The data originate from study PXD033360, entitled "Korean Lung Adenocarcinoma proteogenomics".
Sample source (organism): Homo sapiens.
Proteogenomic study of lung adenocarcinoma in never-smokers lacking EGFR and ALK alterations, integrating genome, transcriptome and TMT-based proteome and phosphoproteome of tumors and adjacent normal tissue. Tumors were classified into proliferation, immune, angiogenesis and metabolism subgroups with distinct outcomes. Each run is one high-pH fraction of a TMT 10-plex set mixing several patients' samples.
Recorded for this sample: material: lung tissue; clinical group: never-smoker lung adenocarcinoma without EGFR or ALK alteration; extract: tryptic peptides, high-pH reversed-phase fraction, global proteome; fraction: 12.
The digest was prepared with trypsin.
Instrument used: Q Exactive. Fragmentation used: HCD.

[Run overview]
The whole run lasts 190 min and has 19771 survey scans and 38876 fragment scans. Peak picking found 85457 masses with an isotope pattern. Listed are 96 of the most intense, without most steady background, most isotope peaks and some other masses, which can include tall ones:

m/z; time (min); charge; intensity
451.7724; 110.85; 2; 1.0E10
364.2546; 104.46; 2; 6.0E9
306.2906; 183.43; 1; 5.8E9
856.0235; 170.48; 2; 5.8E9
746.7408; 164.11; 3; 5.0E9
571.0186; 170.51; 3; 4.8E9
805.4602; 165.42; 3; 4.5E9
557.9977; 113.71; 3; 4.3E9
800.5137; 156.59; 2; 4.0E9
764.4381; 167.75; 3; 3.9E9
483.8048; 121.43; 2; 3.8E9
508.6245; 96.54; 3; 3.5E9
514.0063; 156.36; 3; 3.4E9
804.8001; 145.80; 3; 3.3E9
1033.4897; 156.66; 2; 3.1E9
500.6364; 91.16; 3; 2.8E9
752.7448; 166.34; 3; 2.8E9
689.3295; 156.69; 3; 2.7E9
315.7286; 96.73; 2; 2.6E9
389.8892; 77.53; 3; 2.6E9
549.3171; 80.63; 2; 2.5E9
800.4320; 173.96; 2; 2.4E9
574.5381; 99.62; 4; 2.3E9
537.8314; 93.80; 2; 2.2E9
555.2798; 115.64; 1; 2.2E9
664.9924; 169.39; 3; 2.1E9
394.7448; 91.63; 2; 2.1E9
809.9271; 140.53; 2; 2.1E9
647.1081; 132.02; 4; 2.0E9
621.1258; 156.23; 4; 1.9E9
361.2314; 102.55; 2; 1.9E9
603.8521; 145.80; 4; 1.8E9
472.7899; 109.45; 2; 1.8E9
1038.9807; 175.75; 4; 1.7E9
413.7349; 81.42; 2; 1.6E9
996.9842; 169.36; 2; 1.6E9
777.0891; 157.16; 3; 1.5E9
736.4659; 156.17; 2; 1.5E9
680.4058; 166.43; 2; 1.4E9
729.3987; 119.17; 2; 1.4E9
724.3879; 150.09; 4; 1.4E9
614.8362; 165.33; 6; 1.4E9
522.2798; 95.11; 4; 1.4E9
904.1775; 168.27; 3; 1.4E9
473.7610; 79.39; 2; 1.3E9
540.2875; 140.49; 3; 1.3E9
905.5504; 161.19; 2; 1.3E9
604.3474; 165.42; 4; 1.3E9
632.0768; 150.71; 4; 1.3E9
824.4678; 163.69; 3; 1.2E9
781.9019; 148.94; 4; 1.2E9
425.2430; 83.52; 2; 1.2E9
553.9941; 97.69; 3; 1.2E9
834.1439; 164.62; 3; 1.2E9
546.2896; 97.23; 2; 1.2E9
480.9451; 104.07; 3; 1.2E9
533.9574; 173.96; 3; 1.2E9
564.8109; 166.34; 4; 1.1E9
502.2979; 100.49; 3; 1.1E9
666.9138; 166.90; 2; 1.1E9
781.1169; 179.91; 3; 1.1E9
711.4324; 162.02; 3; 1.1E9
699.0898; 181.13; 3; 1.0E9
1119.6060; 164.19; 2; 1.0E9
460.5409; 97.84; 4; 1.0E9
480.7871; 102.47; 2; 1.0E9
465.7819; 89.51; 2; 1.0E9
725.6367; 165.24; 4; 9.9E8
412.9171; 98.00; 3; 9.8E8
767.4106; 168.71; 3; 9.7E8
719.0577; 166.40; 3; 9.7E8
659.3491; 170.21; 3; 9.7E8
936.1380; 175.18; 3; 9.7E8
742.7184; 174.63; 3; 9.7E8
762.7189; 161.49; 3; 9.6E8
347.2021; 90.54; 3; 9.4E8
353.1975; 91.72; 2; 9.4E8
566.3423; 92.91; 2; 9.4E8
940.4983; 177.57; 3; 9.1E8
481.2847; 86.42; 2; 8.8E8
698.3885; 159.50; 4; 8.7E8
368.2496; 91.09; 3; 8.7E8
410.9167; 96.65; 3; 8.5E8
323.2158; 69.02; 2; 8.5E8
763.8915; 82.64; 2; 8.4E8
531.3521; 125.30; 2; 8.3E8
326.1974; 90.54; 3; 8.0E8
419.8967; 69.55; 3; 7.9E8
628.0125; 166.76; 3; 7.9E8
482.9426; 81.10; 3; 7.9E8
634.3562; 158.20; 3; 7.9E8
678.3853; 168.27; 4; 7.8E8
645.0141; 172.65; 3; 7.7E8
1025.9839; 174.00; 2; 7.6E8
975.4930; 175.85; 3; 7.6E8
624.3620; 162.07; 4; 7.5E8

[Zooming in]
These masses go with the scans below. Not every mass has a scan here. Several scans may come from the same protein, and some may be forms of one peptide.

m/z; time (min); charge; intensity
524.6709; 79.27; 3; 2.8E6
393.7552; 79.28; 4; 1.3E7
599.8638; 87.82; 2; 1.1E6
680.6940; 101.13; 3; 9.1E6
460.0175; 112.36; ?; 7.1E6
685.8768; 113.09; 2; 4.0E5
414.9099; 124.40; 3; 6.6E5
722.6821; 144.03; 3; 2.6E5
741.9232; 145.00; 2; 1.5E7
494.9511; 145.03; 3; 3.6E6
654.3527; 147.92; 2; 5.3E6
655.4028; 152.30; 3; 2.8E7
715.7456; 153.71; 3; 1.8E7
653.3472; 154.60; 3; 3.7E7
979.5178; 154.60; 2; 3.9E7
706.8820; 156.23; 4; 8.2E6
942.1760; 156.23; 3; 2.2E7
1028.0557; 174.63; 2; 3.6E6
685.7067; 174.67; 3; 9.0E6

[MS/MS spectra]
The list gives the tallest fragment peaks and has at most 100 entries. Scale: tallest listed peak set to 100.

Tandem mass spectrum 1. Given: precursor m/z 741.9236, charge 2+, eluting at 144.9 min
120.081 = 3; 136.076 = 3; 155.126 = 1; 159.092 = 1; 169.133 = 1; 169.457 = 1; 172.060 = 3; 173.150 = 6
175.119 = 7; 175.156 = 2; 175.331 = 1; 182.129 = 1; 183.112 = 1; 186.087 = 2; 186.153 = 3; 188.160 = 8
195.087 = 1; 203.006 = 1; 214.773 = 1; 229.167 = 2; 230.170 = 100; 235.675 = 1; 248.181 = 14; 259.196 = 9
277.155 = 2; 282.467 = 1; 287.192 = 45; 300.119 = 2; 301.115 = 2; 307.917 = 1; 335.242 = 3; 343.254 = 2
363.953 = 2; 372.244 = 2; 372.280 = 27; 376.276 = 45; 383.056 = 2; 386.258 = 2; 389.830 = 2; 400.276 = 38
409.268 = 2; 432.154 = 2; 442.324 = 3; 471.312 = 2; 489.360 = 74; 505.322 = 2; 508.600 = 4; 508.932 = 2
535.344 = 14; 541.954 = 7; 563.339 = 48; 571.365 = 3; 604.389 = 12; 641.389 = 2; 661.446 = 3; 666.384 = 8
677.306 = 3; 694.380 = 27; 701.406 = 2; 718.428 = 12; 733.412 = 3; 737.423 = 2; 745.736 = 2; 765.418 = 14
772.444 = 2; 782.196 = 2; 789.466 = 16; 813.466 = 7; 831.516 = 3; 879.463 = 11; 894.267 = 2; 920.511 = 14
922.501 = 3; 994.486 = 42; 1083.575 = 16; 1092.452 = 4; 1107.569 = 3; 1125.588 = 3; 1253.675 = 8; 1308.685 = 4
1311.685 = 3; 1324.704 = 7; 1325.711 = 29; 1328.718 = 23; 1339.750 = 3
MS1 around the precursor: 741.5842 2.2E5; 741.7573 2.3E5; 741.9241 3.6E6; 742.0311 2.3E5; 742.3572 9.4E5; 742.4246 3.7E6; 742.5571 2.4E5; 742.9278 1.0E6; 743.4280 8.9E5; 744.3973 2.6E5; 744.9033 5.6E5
Leading candidate: [TMT6plex]-GLYMANDLK[TMT6plex]
Match confidence: almost certain
Competing matches: nothing close
Peak annotations:
- 136.076: imm(Y)
- 186.087: internal-AN
- 230.170: tag ion
- 259.196: a1
- 277.155: internal-LY
- 287.192: b1
- 301.115: internal-AND
- 372.280: a2
- 376.276: y1
- 400.276: b2
- 432.154: internal-MAND
- 489.360: y2
- 535.344: a3
- 563.339: b3
- 604.389: y3
- 666.384: a4
- 694.380: b4
- 701.406: y4-NH3
- 718.428: y4
- 733.412: precursor-NH3++
- 737.423: a5
- 765.418: b5
- 772.444: y5-NH3
- 789.466: y5
- 879.463: b6
- 920.511: y6
- 994.486: b7
- 1083.575: y7
- 1107.569: b8

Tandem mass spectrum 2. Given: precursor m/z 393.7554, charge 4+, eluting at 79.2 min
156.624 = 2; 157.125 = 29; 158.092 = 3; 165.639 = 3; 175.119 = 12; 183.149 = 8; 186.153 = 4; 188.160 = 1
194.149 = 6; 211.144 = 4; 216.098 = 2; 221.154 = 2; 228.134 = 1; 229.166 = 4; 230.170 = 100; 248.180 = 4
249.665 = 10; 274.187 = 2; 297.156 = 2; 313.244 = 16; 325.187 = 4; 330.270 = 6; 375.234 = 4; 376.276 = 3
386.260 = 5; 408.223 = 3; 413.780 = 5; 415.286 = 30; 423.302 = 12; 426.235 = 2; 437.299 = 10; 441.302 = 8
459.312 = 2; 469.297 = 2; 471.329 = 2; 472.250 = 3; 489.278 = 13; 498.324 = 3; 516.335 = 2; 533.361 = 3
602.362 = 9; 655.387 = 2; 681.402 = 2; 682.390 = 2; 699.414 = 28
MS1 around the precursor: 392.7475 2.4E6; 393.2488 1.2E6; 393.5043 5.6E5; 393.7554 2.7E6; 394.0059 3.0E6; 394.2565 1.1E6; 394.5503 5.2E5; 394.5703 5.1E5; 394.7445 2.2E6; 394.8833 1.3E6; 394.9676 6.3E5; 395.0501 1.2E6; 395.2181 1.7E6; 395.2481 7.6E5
Leading candidate: GK[TMT6plex]TK[TMT6plex]PLNTVR
Match confidence: almost certain
Competing matches: nothing close
Peak annotations:
- 158.092: y1-NH3
- 175.119: y1
- 230.170: tag ion
- 249.665: b3-H2O++
- 274.187: y2
- 325.187: internal-PLN
- 375.234: y3
- 415.286: b2
- 426.235: internal-PLNT
- 437.299: b4++
- 472.250: y4-NH3
- 489.278: y4
- 498.324: b3-H2O
- 516.335: b3
- 533.361: b6-H2O++
- 602.362: y5
- 681.402: y6-H2O
- 682.390: y6-NH3
- 699.414: y6

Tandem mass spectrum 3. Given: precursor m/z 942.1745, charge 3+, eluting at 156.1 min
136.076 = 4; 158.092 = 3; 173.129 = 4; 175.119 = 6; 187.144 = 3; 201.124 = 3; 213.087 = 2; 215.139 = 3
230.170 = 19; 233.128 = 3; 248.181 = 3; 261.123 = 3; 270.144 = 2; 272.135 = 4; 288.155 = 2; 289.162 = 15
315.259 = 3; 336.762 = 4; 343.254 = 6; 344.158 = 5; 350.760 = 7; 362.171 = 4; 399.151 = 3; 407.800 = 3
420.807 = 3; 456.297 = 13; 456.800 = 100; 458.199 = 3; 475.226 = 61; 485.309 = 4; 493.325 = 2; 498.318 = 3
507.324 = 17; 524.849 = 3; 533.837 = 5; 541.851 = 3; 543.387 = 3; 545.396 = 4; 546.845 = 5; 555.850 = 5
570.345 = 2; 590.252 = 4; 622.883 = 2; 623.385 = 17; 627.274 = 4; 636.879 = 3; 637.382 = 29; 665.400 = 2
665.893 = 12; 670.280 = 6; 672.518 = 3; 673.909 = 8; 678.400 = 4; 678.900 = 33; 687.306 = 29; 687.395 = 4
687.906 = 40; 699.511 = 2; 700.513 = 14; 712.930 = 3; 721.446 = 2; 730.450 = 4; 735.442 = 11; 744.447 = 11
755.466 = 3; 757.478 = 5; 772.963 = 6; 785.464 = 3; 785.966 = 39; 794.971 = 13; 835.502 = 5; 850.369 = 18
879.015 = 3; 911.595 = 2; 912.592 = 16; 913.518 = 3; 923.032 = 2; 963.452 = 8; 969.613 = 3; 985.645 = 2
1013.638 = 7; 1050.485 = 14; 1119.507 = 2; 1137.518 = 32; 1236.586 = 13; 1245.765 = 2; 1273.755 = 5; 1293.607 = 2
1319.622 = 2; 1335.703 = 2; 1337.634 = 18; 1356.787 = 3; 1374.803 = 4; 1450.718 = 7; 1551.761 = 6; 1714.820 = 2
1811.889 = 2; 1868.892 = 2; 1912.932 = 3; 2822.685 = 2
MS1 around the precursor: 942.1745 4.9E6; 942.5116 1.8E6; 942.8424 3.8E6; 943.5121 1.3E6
Leading candidate: [TMT6plex]-LK[TMT6plex]PDTPYTITVSSLYPDGEGGR
Match confidence: almost certain
Competing matches: nothing close
Peak annotations:
- 136.076: imm(Y)
- 158.092: y1-NH3
- 173.129: internal-TV-CO
- 175.119: y1
- 187.144: internal-TI-CO
- 201.124: internal-TV
- 213.087: internal-PD
- 215.139: internal-TI
- 230.170: tag ion
- 233.128: internal-PY-CO
- 261.123: internal-PY
- 270.144: internal-TVS-H2O
- 272.135: y3-NH3
- 288.155: internal-TVS
- 289.162: y3
- 315.259: a1
- 343.254: b1
- 344.158: y7++
- 350.760: b2++
- 362.171: internal-TPY
- 399.151: internal-PDGE
- 456.800: b4++
- 458.199: y5-NH3
- 475.226: y5
- 498.318: b5-H2O++
- 507.324: b5++
- 546.845: b6-H2O++
- 555.850: b6++
- 570.345: internal-K[TMT6plex]PD
- 590.252: y6
- 637.382: b7++
- 670.280: y7-NH3
- 672.518: a2
- 678.900: b8-H2O++
- 687.306: y7
- 687.906: b8++
- 700.513: b2
- 735.442: b9-H2O++
- 744.447: b9++
- 785.966: b10-H2O++
- 794.971: b10++
- 835.502: b11-H2O++
- 850.369: y8
- 879.015: b12-H2O++
- 912.592: b4
- 923.032: b13-NH3++
- 963.452: y9
- 985.645: a5
- 1013.638: b5
- 1050.485: y10
- 1119.507: y11-H2O
- 1137.518: y11
- 1236.586: y12
- 1245.765: a7
- 1273.755: b7
- 1319.622: y13-H2O
- 1337.634: y13
- 1356.787: b8-H2O
- 1374.803: b8
- 1450.718: y14
- 1551.761: y15
- 1714.820: y16
- 1811.889: y17
- 1912.932: y18

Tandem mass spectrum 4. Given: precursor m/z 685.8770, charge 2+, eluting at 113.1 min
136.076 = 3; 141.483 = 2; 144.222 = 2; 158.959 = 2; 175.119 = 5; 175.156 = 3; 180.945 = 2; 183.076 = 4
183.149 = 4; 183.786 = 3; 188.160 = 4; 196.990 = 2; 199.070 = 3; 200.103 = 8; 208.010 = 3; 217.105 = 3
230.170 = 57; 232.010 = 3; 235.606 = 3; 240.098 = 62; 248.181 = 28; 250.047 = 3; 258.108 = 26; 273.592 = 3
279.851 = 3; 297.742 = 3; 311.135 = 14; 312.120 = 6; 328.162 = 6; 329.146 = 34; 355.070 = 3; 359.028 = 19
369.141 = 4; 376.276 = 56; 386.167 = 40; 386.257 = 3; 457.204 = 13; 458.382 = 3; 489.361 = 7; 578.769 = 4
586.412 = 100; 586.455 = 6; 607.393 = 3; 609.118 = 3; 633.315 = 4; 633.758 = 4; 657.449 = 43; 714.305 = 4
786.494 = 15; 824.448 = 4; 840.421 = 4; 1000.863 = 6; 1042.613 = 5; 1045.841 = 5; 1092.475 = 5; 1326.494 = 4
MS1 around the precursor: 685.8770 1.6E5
Leading candidate: [Acetyl]-SQAGAQEAPIK[TMT6plex]
Match confidence: almost certain
Competing matches: nothing close
Peak annotations:
- 200.103: internal-QA
- 230.170: tag ion
- 240.098: b2-H2O
- 258.108: b2
- 311.135: b3-H2O
- 312.120: b3-NH3
- 328.162: internal-QAGA
- 329.146: b3
- 369.141: b4-NH3
- 376.276: y1
- 386.167: b4
- 457.204: b5
- 489.361: y2
- 586.412: y3
- 657.449: y4
- 714.305: b7
- 786.494: y5
- 1042.613: y8

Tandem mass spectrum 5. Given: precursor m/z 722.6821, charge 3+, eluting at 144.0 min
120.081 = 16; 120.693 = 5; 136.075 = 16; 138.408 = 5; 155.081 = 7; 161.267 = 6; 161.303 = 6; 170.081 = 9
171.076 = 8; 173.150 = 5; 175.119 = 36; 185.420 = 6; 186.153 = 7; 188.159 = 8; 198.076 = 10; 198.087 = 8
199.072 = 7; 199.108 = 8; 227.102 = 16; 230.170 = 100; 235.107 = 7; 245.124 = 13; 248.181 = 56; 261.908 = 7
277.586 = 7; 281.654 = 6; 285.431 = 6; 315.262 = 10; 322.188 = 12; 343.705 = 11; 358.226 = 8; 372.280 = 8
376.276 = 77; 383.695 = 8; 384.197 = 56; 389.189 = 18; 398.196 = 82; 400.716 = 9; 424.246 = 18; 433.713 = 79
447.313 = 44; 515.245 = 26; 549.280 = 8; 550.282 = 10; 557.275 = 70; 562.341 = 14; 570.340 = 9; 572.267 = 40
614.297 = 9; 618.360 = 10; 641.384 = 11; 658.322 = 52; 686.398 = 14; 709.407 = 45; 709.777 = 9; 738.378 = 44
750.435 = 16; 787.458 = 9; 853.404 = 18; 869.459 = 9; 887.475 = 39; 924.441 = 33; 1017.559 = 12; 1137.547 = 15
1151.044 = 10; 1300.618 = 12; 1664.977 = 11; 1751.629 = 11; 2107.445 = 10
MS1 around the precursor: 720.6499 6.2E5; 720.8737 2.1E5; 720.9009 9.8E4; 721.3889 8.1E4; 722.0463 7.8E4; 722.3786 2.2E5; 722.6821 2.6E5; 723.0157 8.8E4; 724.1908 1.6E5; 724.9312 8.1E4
Leading candidate: [TMT6plex]-PDDTHAYNVADFESLSR
Match confidence: almost certain
Competing matches: nothing close
Peak annotations:
- 120.081: imm(F)
- 136.075: imm(Y)
- 175.119: y1
- 230.170: tag ion
- 235.107: internal-AY
- 245.124: y2-NH3
- 389.189: b5-H2O++
- 398.196: b5++
- 433.713: b6++
- 515.245: b7++
- 557.275: b3
- 572.267: b8++
- 658.322: b4
- 738.378: y6
- 853.404: y7
- 924.441: y8
- 1137.547: y10
- 1300.618: y11

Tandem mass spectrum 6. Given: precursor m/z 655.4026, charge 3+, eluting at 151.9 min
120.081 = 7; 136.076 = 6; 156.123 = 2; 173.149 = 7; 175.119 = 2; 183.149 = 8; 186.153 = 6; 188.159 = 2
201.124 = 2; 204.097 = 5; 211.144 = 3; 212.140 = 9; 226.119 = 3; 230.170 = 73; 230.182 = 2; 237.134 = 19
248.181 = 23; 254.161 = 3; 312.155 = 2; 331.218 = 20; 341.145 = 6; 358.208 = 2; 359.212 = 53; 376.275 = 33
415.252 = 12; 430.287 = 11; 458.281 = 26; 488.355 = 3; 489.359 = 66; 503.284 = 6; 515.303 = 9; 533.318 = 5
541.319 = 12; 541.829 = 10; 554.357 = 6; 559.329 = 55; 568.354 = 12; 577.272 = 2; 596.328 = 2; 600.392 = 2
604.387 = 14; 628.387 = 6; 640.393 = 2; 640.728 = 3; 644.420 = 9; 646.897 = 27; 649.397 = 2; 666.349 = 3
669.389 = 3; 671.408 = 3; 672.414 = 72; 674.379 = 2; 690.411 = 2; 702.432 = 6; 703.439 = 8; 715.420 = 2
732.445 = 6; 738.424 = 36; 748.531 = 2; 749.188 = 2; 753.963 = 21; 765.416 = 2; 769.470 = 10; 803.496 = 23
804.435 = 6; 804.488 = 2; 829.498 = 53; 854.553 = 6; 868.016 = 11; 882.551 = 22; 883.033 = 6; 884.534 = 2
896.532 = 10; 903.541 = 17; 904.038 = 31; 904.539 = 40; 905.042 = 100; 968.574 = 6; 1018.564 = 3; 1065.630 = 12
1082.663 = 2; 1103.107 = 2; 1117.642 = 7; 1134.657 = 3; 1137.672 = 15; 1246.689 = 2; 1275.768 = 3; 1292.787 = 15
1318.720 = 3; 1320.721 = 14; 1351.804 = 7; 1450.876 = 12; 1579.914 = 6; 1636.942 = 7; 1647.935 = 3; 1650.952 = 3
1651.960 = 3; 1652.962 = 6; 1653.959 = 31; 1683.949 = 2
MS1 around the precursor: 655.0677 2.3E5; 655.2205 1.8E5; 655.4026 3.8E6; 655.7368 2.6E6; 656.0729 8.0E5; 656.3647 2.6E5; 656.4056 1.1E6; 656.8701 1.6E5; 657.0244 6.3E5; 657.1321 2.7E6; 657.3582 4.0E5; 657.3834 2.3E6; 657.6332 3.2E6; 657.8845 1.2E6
Leading candidate: [TMT6plex]-EVTLPLPRPQDLK[TMT6plex]
Match confidence: almost certain
Competing matches: nothing close
Peak annotations:
- 183.149: internal-LP-CO
- 201.124: internal-VT
- 211.144: internal-LP
- 226.119: internal-PQ
- 230.170: tag ion
- 254.161: internal-PR
- 331.218: a1
- 341.145: internal-PQD
- 359.212: b1
- 376.275: y1
- 415.252: y5++
- 430.287: a2
- 458.281: b2
- 489.359: y2
- 533.318: y7-NH3++
- 541.319: b3-H2O
- 541.829: y7++
- 559.329: b3
- 568.354: b8++
- 604.387: y3
- 644.420: a4
- 646.897: y9++
- 649.397: precursor-H2O+++
- 672.414: b4
- 703.439: y10++
- 715.420: y4-NH3
- 732.445: y4
- 738.424: b11++
- 753.963: y11++
- 769.470: b5
- 803.496: y12++
- 829.498: y5
- 854.553: a6
- 882.551: b6
- 968.574: y6-NH3
- 1065.630: y7-NH3
- 1275.768: y9-NH3
- 1292.787: y9

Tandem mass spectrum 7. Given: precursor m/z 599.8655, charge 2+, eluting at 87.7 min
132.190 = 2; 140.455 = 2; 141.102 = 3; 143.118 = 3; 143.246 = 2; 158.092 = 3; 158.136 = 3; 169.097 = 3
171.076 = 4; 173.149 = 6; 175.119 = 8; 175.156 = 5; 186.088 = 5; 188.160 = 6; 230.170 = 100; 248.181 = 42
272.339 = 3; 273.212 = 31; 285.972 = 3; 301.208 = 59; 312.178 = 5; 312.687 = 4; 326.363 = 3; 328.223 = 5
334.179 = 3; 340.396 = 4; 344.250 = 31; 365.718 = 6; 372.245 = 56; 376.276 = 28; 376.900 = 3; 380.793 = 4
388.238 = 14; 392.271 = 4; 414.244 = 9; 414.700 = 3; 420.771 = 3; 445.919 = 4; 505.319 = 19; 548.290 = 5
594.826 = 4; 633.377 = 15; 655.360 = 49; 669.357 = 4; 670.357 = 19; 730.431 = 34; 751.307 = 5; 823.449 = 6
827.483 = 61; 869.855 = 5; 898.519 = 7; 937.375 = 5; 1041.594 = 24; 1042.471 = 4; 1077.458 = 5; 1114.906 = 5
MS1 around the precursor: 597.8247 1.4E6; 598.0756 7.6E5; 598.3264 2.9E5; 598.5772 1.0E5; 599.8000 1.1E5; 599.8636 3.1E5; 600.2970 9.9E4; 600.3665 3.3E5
Leading candidate: [TMT6plex]-AAPQPEK[TMT6plex]
Match confidence: about even
Competing matches: [TMT6plex]-AAPPQEK[TMT6plex] - less likely
The peaks leave doubt about the order of one residue pair.
Peak annotations, assuming the first:
- 141.102: internal-AP-CO
- 169.097: internal-AP
- 230.170: tag ion
- 273.212: a1
- 301.208: b1
- 344.250: a2
- 365.718: y4++
- 372.245: b2
- 376.276: y1
- 414.244: y5++
- 505.319: y2
- 730.431: y4
- 823.449: b6
- 827.483: y5
- 898.519: y6

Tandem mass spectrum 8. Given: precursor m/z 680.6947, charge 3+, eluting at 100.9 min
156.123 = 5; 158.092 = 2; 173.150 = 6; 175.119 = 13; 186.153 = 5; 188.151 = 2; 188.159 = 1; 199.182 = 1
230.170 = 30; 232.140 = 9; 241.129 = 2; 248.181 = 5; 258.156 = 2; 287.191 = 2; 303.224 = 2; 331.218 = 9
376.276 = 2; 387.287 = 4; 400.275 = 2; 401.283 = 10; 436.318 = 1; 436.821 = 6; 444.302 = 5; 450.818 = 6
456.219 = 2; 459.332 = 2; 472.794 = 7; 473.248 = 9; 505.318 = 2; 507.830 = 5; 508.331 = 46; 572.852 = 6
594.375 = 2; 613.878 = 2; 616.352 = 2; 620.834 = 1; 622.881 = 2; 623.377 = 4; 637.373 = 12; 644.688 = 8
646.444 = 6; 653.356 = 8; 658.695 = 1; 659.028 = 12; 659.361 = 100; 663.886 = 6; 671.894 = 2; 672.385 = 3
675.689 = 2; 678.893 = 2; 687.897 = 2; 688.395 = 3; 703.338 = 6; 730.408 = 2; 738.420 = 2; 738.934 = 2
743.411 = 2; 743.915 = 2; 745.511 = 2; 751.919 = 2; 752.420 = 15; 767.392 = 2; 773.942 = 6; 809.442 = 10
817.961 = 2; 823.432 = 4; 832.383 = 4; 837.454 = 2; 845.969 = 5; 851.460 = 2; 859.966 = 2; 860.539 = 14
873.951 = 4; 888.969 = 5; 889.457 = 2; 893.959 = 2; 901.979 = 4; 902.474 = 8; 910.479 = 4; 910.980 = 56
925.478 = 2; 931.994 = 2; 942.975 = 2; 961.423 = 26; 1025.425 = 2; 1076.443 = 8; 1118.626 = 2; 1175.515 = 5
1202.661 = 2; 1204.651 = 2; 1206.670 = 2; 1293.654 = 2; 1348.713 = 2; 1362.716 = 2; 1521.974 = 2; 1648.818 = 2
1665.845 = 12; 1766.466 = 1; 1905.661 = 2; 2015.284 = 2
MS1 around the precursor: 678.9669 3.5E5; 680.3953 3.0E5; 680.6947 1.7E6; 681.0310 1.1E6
Leading candidate: [TMT6plex]-TLK[TMT6plex]VDEETENTM[Oxidation]R
Match confidence: almost certain
Competing matches: nothing close
Peak annotations:
- 158.092: y1-NH3
- 175.119: y1
- 230.170: tag ion
- 258.156: y2-CH4SO
- 303.224: a1
- 331.218: b1
- 401.283: b3++
- 444.302: b2
- 450.818: b4++
- 473.248: y4-CH4SO
- 508.331: b5++
- 572.852: b6++
- 637.373: b7++
- 659.361: precursor-CH4SO+++
- 678.893: b8-H2O++
- 687.897: b8++
- 688.395: b8++ isotope
- 703.338: y6-CH4SO
- 743.411: b9-H2O++
- 743.915: b9-H2O++ isotope
- 752.420: b9++
- 809.442: b10++
- 832.383: y7-CH4SO
- 859.966: b11++
- 961.423: y8-CH4SO
- 1025.425: y8
- 1076.443: y9-CH4SO
- 1175.515: y10-CH4SO

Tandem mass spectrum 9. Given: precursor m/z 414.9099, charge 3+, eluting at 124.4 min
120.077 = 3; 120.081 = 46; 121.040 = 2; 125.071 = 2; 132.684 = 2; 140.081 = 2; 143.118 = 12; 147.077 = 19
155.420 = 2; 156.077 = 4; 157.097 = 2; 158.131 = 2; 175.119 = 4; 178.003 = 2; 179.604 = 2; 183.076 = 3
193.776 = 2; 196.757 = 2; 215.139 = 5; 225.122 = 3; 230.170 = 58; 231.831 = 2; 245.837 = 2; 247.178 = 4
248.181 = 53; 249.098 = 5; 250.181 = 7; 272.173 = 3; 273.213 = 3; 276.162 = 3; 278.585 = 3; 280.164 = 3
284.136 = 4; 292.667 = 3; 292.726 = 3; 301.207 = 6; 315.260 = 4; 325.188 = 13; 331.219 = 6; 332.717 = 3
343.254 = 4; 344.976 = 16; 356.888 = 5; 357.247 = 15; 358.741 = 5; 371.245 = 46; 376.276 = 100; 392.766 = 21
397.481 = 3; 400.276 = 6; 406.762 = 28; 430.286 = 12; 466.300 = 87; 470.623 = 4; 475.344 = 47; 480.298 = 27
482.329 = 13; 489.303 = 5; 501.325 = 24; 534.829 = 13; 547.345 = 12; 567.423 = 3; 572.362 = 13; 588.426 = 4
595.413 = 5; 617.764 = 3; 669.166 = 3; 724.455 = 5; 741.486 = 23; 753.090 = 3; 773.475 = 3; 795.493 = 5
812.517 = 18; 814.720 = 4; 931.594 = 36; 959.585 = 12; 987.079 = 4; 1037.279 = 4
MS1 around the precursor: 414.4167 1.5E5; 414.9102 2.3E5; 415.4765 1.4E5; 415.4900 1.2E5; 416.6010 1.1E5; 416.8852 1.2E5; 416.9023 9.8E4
Leading candidate: [TMT6plex]-IRLEAFHQ
Match confidence: almost certain
Competing matches: nothing close
Peak annotations:
- 120.081: imm(F)
- 147.077: y1
- 230.170: tag ion
- 250.181: b2++
- 284.136: y2
- 315.260: a1
- 343.254: b1
- 371.245: b4++
- 406.762: b5++
- 480.298: b6++
- 482.329: b2-NH3
- 595.413: b3-NH3
- 724.455: b4-NH3
- 741.486: b4
- 795.493: b5-NH3
- 812.517: b5
- 931.594: a6
- 959.585: b6

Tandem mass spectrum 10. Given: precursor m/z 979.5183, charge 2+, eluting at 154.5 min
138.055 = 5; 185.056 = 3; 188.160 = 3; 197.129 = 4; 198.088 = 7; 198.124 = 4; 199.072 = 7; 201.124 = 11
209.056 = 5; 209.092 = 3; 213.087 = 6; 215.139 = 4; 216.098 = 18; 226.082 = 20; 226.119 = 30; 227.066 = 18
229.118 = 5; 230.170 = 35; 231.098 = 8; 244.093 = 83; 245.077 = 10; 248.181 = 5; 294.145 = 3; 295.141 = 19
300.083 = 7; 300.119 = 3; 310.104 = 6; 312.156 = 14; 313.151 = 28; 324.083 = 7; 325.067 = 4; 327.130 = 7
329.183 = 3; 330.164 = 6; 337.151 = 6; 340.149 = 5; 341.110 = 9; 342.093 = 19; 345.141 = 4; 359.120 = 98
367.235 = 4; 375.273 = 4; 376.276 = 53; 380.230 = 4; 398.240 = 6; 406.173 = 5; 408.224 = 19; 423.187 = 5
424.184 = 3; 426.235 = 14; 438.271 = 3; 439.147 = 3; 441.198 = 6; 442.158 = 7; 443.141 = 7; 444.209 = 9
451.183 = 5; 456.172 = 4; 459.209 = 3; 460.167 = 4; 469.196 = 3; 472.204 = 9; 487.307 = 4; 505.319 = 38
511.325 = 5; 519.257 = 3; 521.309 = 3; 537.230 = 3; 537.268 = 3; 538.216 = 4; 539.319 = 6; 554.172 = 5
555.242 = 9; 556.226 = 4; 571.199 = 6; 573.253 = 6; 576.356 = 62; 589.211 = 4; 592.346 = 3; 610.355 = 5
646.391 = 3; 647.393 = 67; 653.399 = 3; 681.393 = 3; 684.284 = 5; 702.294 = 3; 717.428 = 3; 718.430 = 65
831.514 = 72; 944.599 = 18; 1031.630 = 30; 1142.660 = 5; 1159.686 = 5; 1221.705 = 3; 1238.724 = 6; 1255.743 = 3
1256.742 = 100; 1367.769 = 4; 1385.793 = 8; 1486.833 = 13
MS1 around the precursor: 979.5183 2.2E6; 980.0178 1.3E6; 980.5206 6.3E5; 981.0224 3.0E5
Leading candidate: NEDITEPQSILAAAEK[TMT6plex]
Match confidence: almost certain
Competing matches: nothing close
Peak annotations:
- 197.129: internal-IT-H2O
- 198.124: internal-PQ-CO
- 201.124: internal-SI
- 213.087: internal-TE-H2O
- 215.139: internal-IT
- 216.098: a2
- 226.082: b2-H2O
- 226.119: internal-PQ
- 227.066: b2-NH3
- 229.118: internal-DI
- 230.170: tag ion
- 231.098: internal-TE
- 244.093: b2
- 245.077: internal-ED
- 295.141: internal-PQS-H2O
- 312.156: internal-DIT-H2O
- 313.151: internal-PQS
- 329.183: internal-QSI
- 330.164: internal-DIT
- 341.110: b3-H2O
- 342.093: b3-NH3
- 359.120: b3
- 376.276: y1
- 426.235: internal-PQSI
- 444.209: a4
- 459.209: internal-EDIT
- 472.204: b4
- 487.307: y2-H2O
- 505.319: y2
- 539.319: internal-PQSIL
- 555.242: b5-H2O
- 556.226: b5-NH3
- 573.253: b5
- 576.356: y3
- 610.355: internal-PQSILA
- 647.393: y4
- 684.284: b6-H2O
- 702.294: b6
- 718.430: y5
- 831.514: y6
- 944.599: y7
- 1031.630: y8
- 1142.660: y9-NH3
- 1159.686: y9
- 1238.724: y10-H2O
- 1256.742: y10
- 1367.769: y11-H2O
- 1385.793: y11
- 1486.833: y12

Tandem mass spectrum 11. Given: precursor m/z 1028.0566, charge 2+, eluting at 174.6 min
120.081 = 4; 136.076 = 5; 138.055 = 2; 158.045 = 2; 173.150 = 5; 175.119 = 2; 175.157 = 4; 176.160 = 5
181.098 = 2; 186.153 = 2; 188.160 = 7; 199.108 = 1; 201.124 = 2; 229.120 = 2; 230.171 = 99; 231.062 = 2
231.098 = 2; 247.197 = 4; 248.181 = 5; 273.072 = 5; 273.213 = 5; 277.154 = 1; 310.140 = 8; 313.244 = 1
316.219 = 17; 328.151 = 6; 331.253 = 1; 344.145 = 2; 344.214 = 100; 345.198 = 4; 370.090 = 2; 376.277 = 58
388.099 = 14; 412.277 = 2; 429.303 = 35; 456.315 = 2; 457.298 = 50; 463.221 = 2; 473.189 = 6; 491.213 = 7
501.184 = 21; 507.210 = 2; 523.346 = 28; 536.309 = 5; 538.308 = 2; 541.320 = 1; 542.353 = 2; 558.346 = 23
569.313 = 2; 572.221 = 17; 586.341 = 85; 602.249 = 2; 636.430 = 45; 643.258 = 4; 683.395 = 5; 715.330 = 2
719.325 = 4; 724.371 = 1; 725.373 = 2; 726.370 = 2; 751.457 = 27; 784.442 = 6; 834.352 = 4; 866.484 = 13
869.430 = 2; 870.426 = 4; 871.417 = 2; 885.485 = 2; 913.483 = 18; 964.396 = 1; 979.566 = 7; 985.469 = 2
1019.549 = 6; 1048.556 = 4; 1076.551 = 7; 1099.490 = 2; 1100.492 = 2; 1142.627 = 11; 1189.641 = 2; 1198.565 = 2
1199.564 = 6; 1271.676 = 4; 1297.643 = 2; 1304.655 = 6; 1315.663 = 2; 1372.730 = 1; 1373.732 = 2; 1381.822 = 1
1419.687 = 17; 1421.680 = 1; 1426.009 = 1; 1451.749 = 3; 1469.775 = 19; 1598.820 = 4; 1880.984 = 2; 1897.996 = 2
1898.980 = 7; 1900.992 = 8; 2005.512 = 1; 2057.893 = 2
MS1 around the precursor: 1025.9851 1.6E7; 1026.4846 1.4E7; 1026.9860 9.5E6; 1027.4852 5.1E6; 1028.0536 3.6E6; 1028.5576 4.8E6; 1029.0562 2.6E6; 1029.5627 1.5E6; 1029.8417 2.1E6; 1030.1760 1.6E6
Leading candidate: [TMT6plex]-NIEPTEYIDDLFK[TMT6plex]
Match confidence: almost certain
Competing matches: nothing close
Peak annotations:
- 120.081: imm(F)
- 136.076: imm(Y)
- 181.098: internal-PT-H2O
- 199.108: internal-PT
- 201.124: internal-ID-CO
- 229.120: internal-ID
- 230.171: tag ion
- 231.062: internal-DD
- 231.098: internal-TE
- 277.154: internal-YI
- 310.140: internal-EPT-H2O
- 316.219: a1
- 328.151: internal-EPT
- 344.145: internal-IDD
- 344.214: b1
- 376.277: y1
- 429.303: a2
- 457.298: b2
- 491.213: internal-PTEY
- 507.210: internal-YIDD
- 523.346: y2
- 558.346: a3
- 569.313: b3-NH3
- 586.341: b3
- 636.430: y3
- 683.395: b4
- 719.325: internal-PTEYID
- 751.457: y4
- 784.442: b5
- 866.484: y5
- 885.485: a6
- 913.483: b6
- 979.566: y6
- 1019.549: precursor-NH3++
- 1048.556: a7
- 1076.551: b7
- 1142.627: y7
- 1189.641: b8
- 1271.676: y8
- 1304.655: b9
- 1372.730: y9
- 1419.687: b10
- 1469.775: y10
- 1598.820: y11

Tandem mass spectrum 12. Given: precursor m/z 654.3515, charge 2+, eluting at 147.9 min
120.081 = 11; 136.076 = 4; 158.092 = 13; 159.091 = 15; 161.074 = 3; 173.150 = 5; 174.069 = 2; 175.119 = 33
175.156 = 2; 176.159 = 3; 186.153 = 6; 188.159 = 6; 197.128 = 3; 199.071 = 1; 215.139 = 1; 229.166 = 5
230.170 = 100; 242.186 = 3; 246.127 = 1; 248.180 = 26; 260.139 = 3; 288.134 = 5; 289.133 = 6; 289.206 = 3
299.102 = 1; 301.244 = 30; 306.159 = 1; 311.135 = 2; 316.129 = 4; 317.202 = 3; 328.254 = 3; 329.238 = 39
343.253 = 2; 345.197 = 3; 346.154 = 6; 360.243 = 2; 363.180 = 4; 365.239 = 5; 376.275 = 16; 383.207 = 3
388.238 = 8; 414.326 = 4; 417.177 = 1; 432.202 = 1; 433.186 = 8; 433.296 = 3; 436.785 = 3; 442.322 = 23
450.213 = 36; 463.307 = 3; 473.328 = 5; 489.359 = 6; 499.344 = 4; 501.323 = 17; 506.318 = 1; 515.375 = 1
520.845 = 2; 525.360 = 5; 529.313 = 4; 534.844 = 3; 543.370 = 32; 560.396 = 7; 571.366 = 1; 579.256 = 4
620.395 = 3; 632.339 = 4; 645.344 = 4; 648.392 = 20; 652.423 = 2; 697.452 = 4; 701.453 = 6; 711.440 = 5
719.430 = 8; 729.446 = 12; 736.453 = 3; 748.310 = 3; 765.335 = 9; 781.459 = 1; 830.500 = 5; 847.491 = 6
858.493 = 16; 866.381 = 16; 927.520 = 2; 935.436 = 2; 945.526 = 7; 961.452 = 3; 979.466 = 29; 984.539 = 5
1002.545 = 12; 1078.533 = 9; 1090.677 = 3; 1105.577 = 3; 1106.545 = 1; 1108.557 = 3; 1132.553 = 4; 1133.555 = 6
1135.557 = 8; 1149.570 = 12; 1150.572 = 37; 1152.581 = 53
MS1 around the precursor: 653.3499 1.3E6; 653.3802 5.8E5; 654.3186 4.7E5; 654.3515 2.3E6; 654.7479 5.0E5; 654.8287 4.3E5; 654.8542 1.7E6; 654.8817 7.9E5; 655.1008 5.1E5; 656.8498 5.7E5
Leading candidate: [TMT6plex]-VLTWESGMR
Match confidence: almost certain
Competing matches: nothing close
Peak annotations:
- 158.092: y1-NH3
- 159.091: imm(W)
- 175.119: y1
- 197.128: internal-LT-H2O
- 215.139: internal-LT
- 230.170: tag ion
- 260.139: internal-TW-CO
- 288.134: internal-TW
- 289.133: y2-NH3
- 301.244: a1
- 306.159: y2
- 316.129: internal-WE
- 329.238: b1
- 346.154: y3-NH3
- 363.180: y3
- 414.326: a2
- 417.177: internal-TWE
- 432.202: y4-H2O
- 433.186: y4-NH3
- 442.322: b2
- 450.213: y4
- 515.375: a3
- 525.360: b3-H2O
- 543.370: b3
- 579.256: y5
- 645.344: precursor-H2O++
- 701.453: a4
- 711.440: b4-H2O
- 729.446: b4
- 748.310: y6-NH3
- 765.335: y6
- 830.500: a5
- 858.493: b5
- 866.381: y7
- 927.520: b6-H2O
- 945.526: b6
- 961.452: y8-H2O
- 979.466: y8
- 984.539: b7-H2O
- 1002.545: b7

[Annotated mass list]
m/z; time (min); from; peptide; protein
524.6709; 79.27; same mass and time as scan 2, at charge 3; GK[TMT6plex]TK[TMT6plex]PLNTVR; COL12A1
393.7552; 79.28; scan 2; GK[TMT6plex]TK[TMT6plex]PLNTVR; COL12A1
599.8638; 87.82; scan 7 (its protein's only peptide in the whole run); [TMT6plex]-AAPQPEK[TMT6plex] (uncertain); EML6, if the peptide is right (rests on one peptide)
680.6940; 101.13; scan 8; [TMT6plex]-TLK[TMT6plex]VDEETENTM[Oxidation]R; COL12A1
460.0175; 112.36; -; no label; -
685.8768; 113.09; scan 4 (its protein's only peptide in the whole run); [Acetyl]-SQAGAQEAPIK[TMT6plex]; MUSTN1 (rests on one peptide)
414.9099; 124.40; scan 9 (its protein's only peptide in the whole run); [TMT6plex]-IRLEAFHQ; CENPK (rests on one peptide)
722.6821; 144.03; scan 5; [TMT6plex]-PDDTHAYNVADFESLSR; COL12A1
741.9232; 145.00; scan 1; [TMT6plex]-GLYMANDLK[TMT6plex]; GSTK1
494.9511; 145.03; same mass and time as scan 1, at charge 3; [TMT6plex]-GLYMANDLK[TMT6plex]; GSTK1
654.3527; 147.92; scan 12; [TMT6plex]-VLTWESGMR; COL12A1
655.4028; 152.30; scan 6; [TMT6plex]-EVTLPLPRPQDLK[TMT6plex]; COL12A1
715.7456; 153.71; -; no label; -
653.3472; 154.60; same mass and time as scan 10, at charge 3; NEDITEPQSILAAAEK[TMT6plex]; GSTK1
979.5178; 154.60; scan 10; NEDITEPQSILAAAEK[TMT6plex]; GSTK1
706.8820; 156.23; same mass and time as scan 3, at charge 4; [TMT6plex]-LK[TMT6plex]PDTPYTITVSSLYPDGEGGR; COL12A1
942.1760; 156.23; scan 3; [TMT6plex]-LK[TMT6plex]PDTPYTITVSSLYPDGEGGR; COL12A1
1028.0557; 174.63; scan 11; [TMT6plex]-NIEPTEYIDDLFK[TMT6plex]; RAPGEF2 (or a close relative)
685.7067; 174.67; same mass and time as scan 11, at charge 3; [TMT6plex]-NIEPTEYIDDLFK[TMT6plex]; RAPGEF2 (or a close relative)

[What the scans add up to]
- Scans 1 and 10: 2 peptides of Glutathione S-transferase kappa 1 (GSTK1, Q9Y2Q3). These scans cover residues 63-71 and 129-144 of its 226 residues.
- Scans 2, 3, 5, 6, 8 and 12: 6 peptides of Collagen alpha-1(XII) chain (COL12A1, Q99715). These scans cover residues 1001-1013, 1350-1366, 1561-1573, 1813-1834, 1839-1848 and 2414-2422 of its 3063 residues.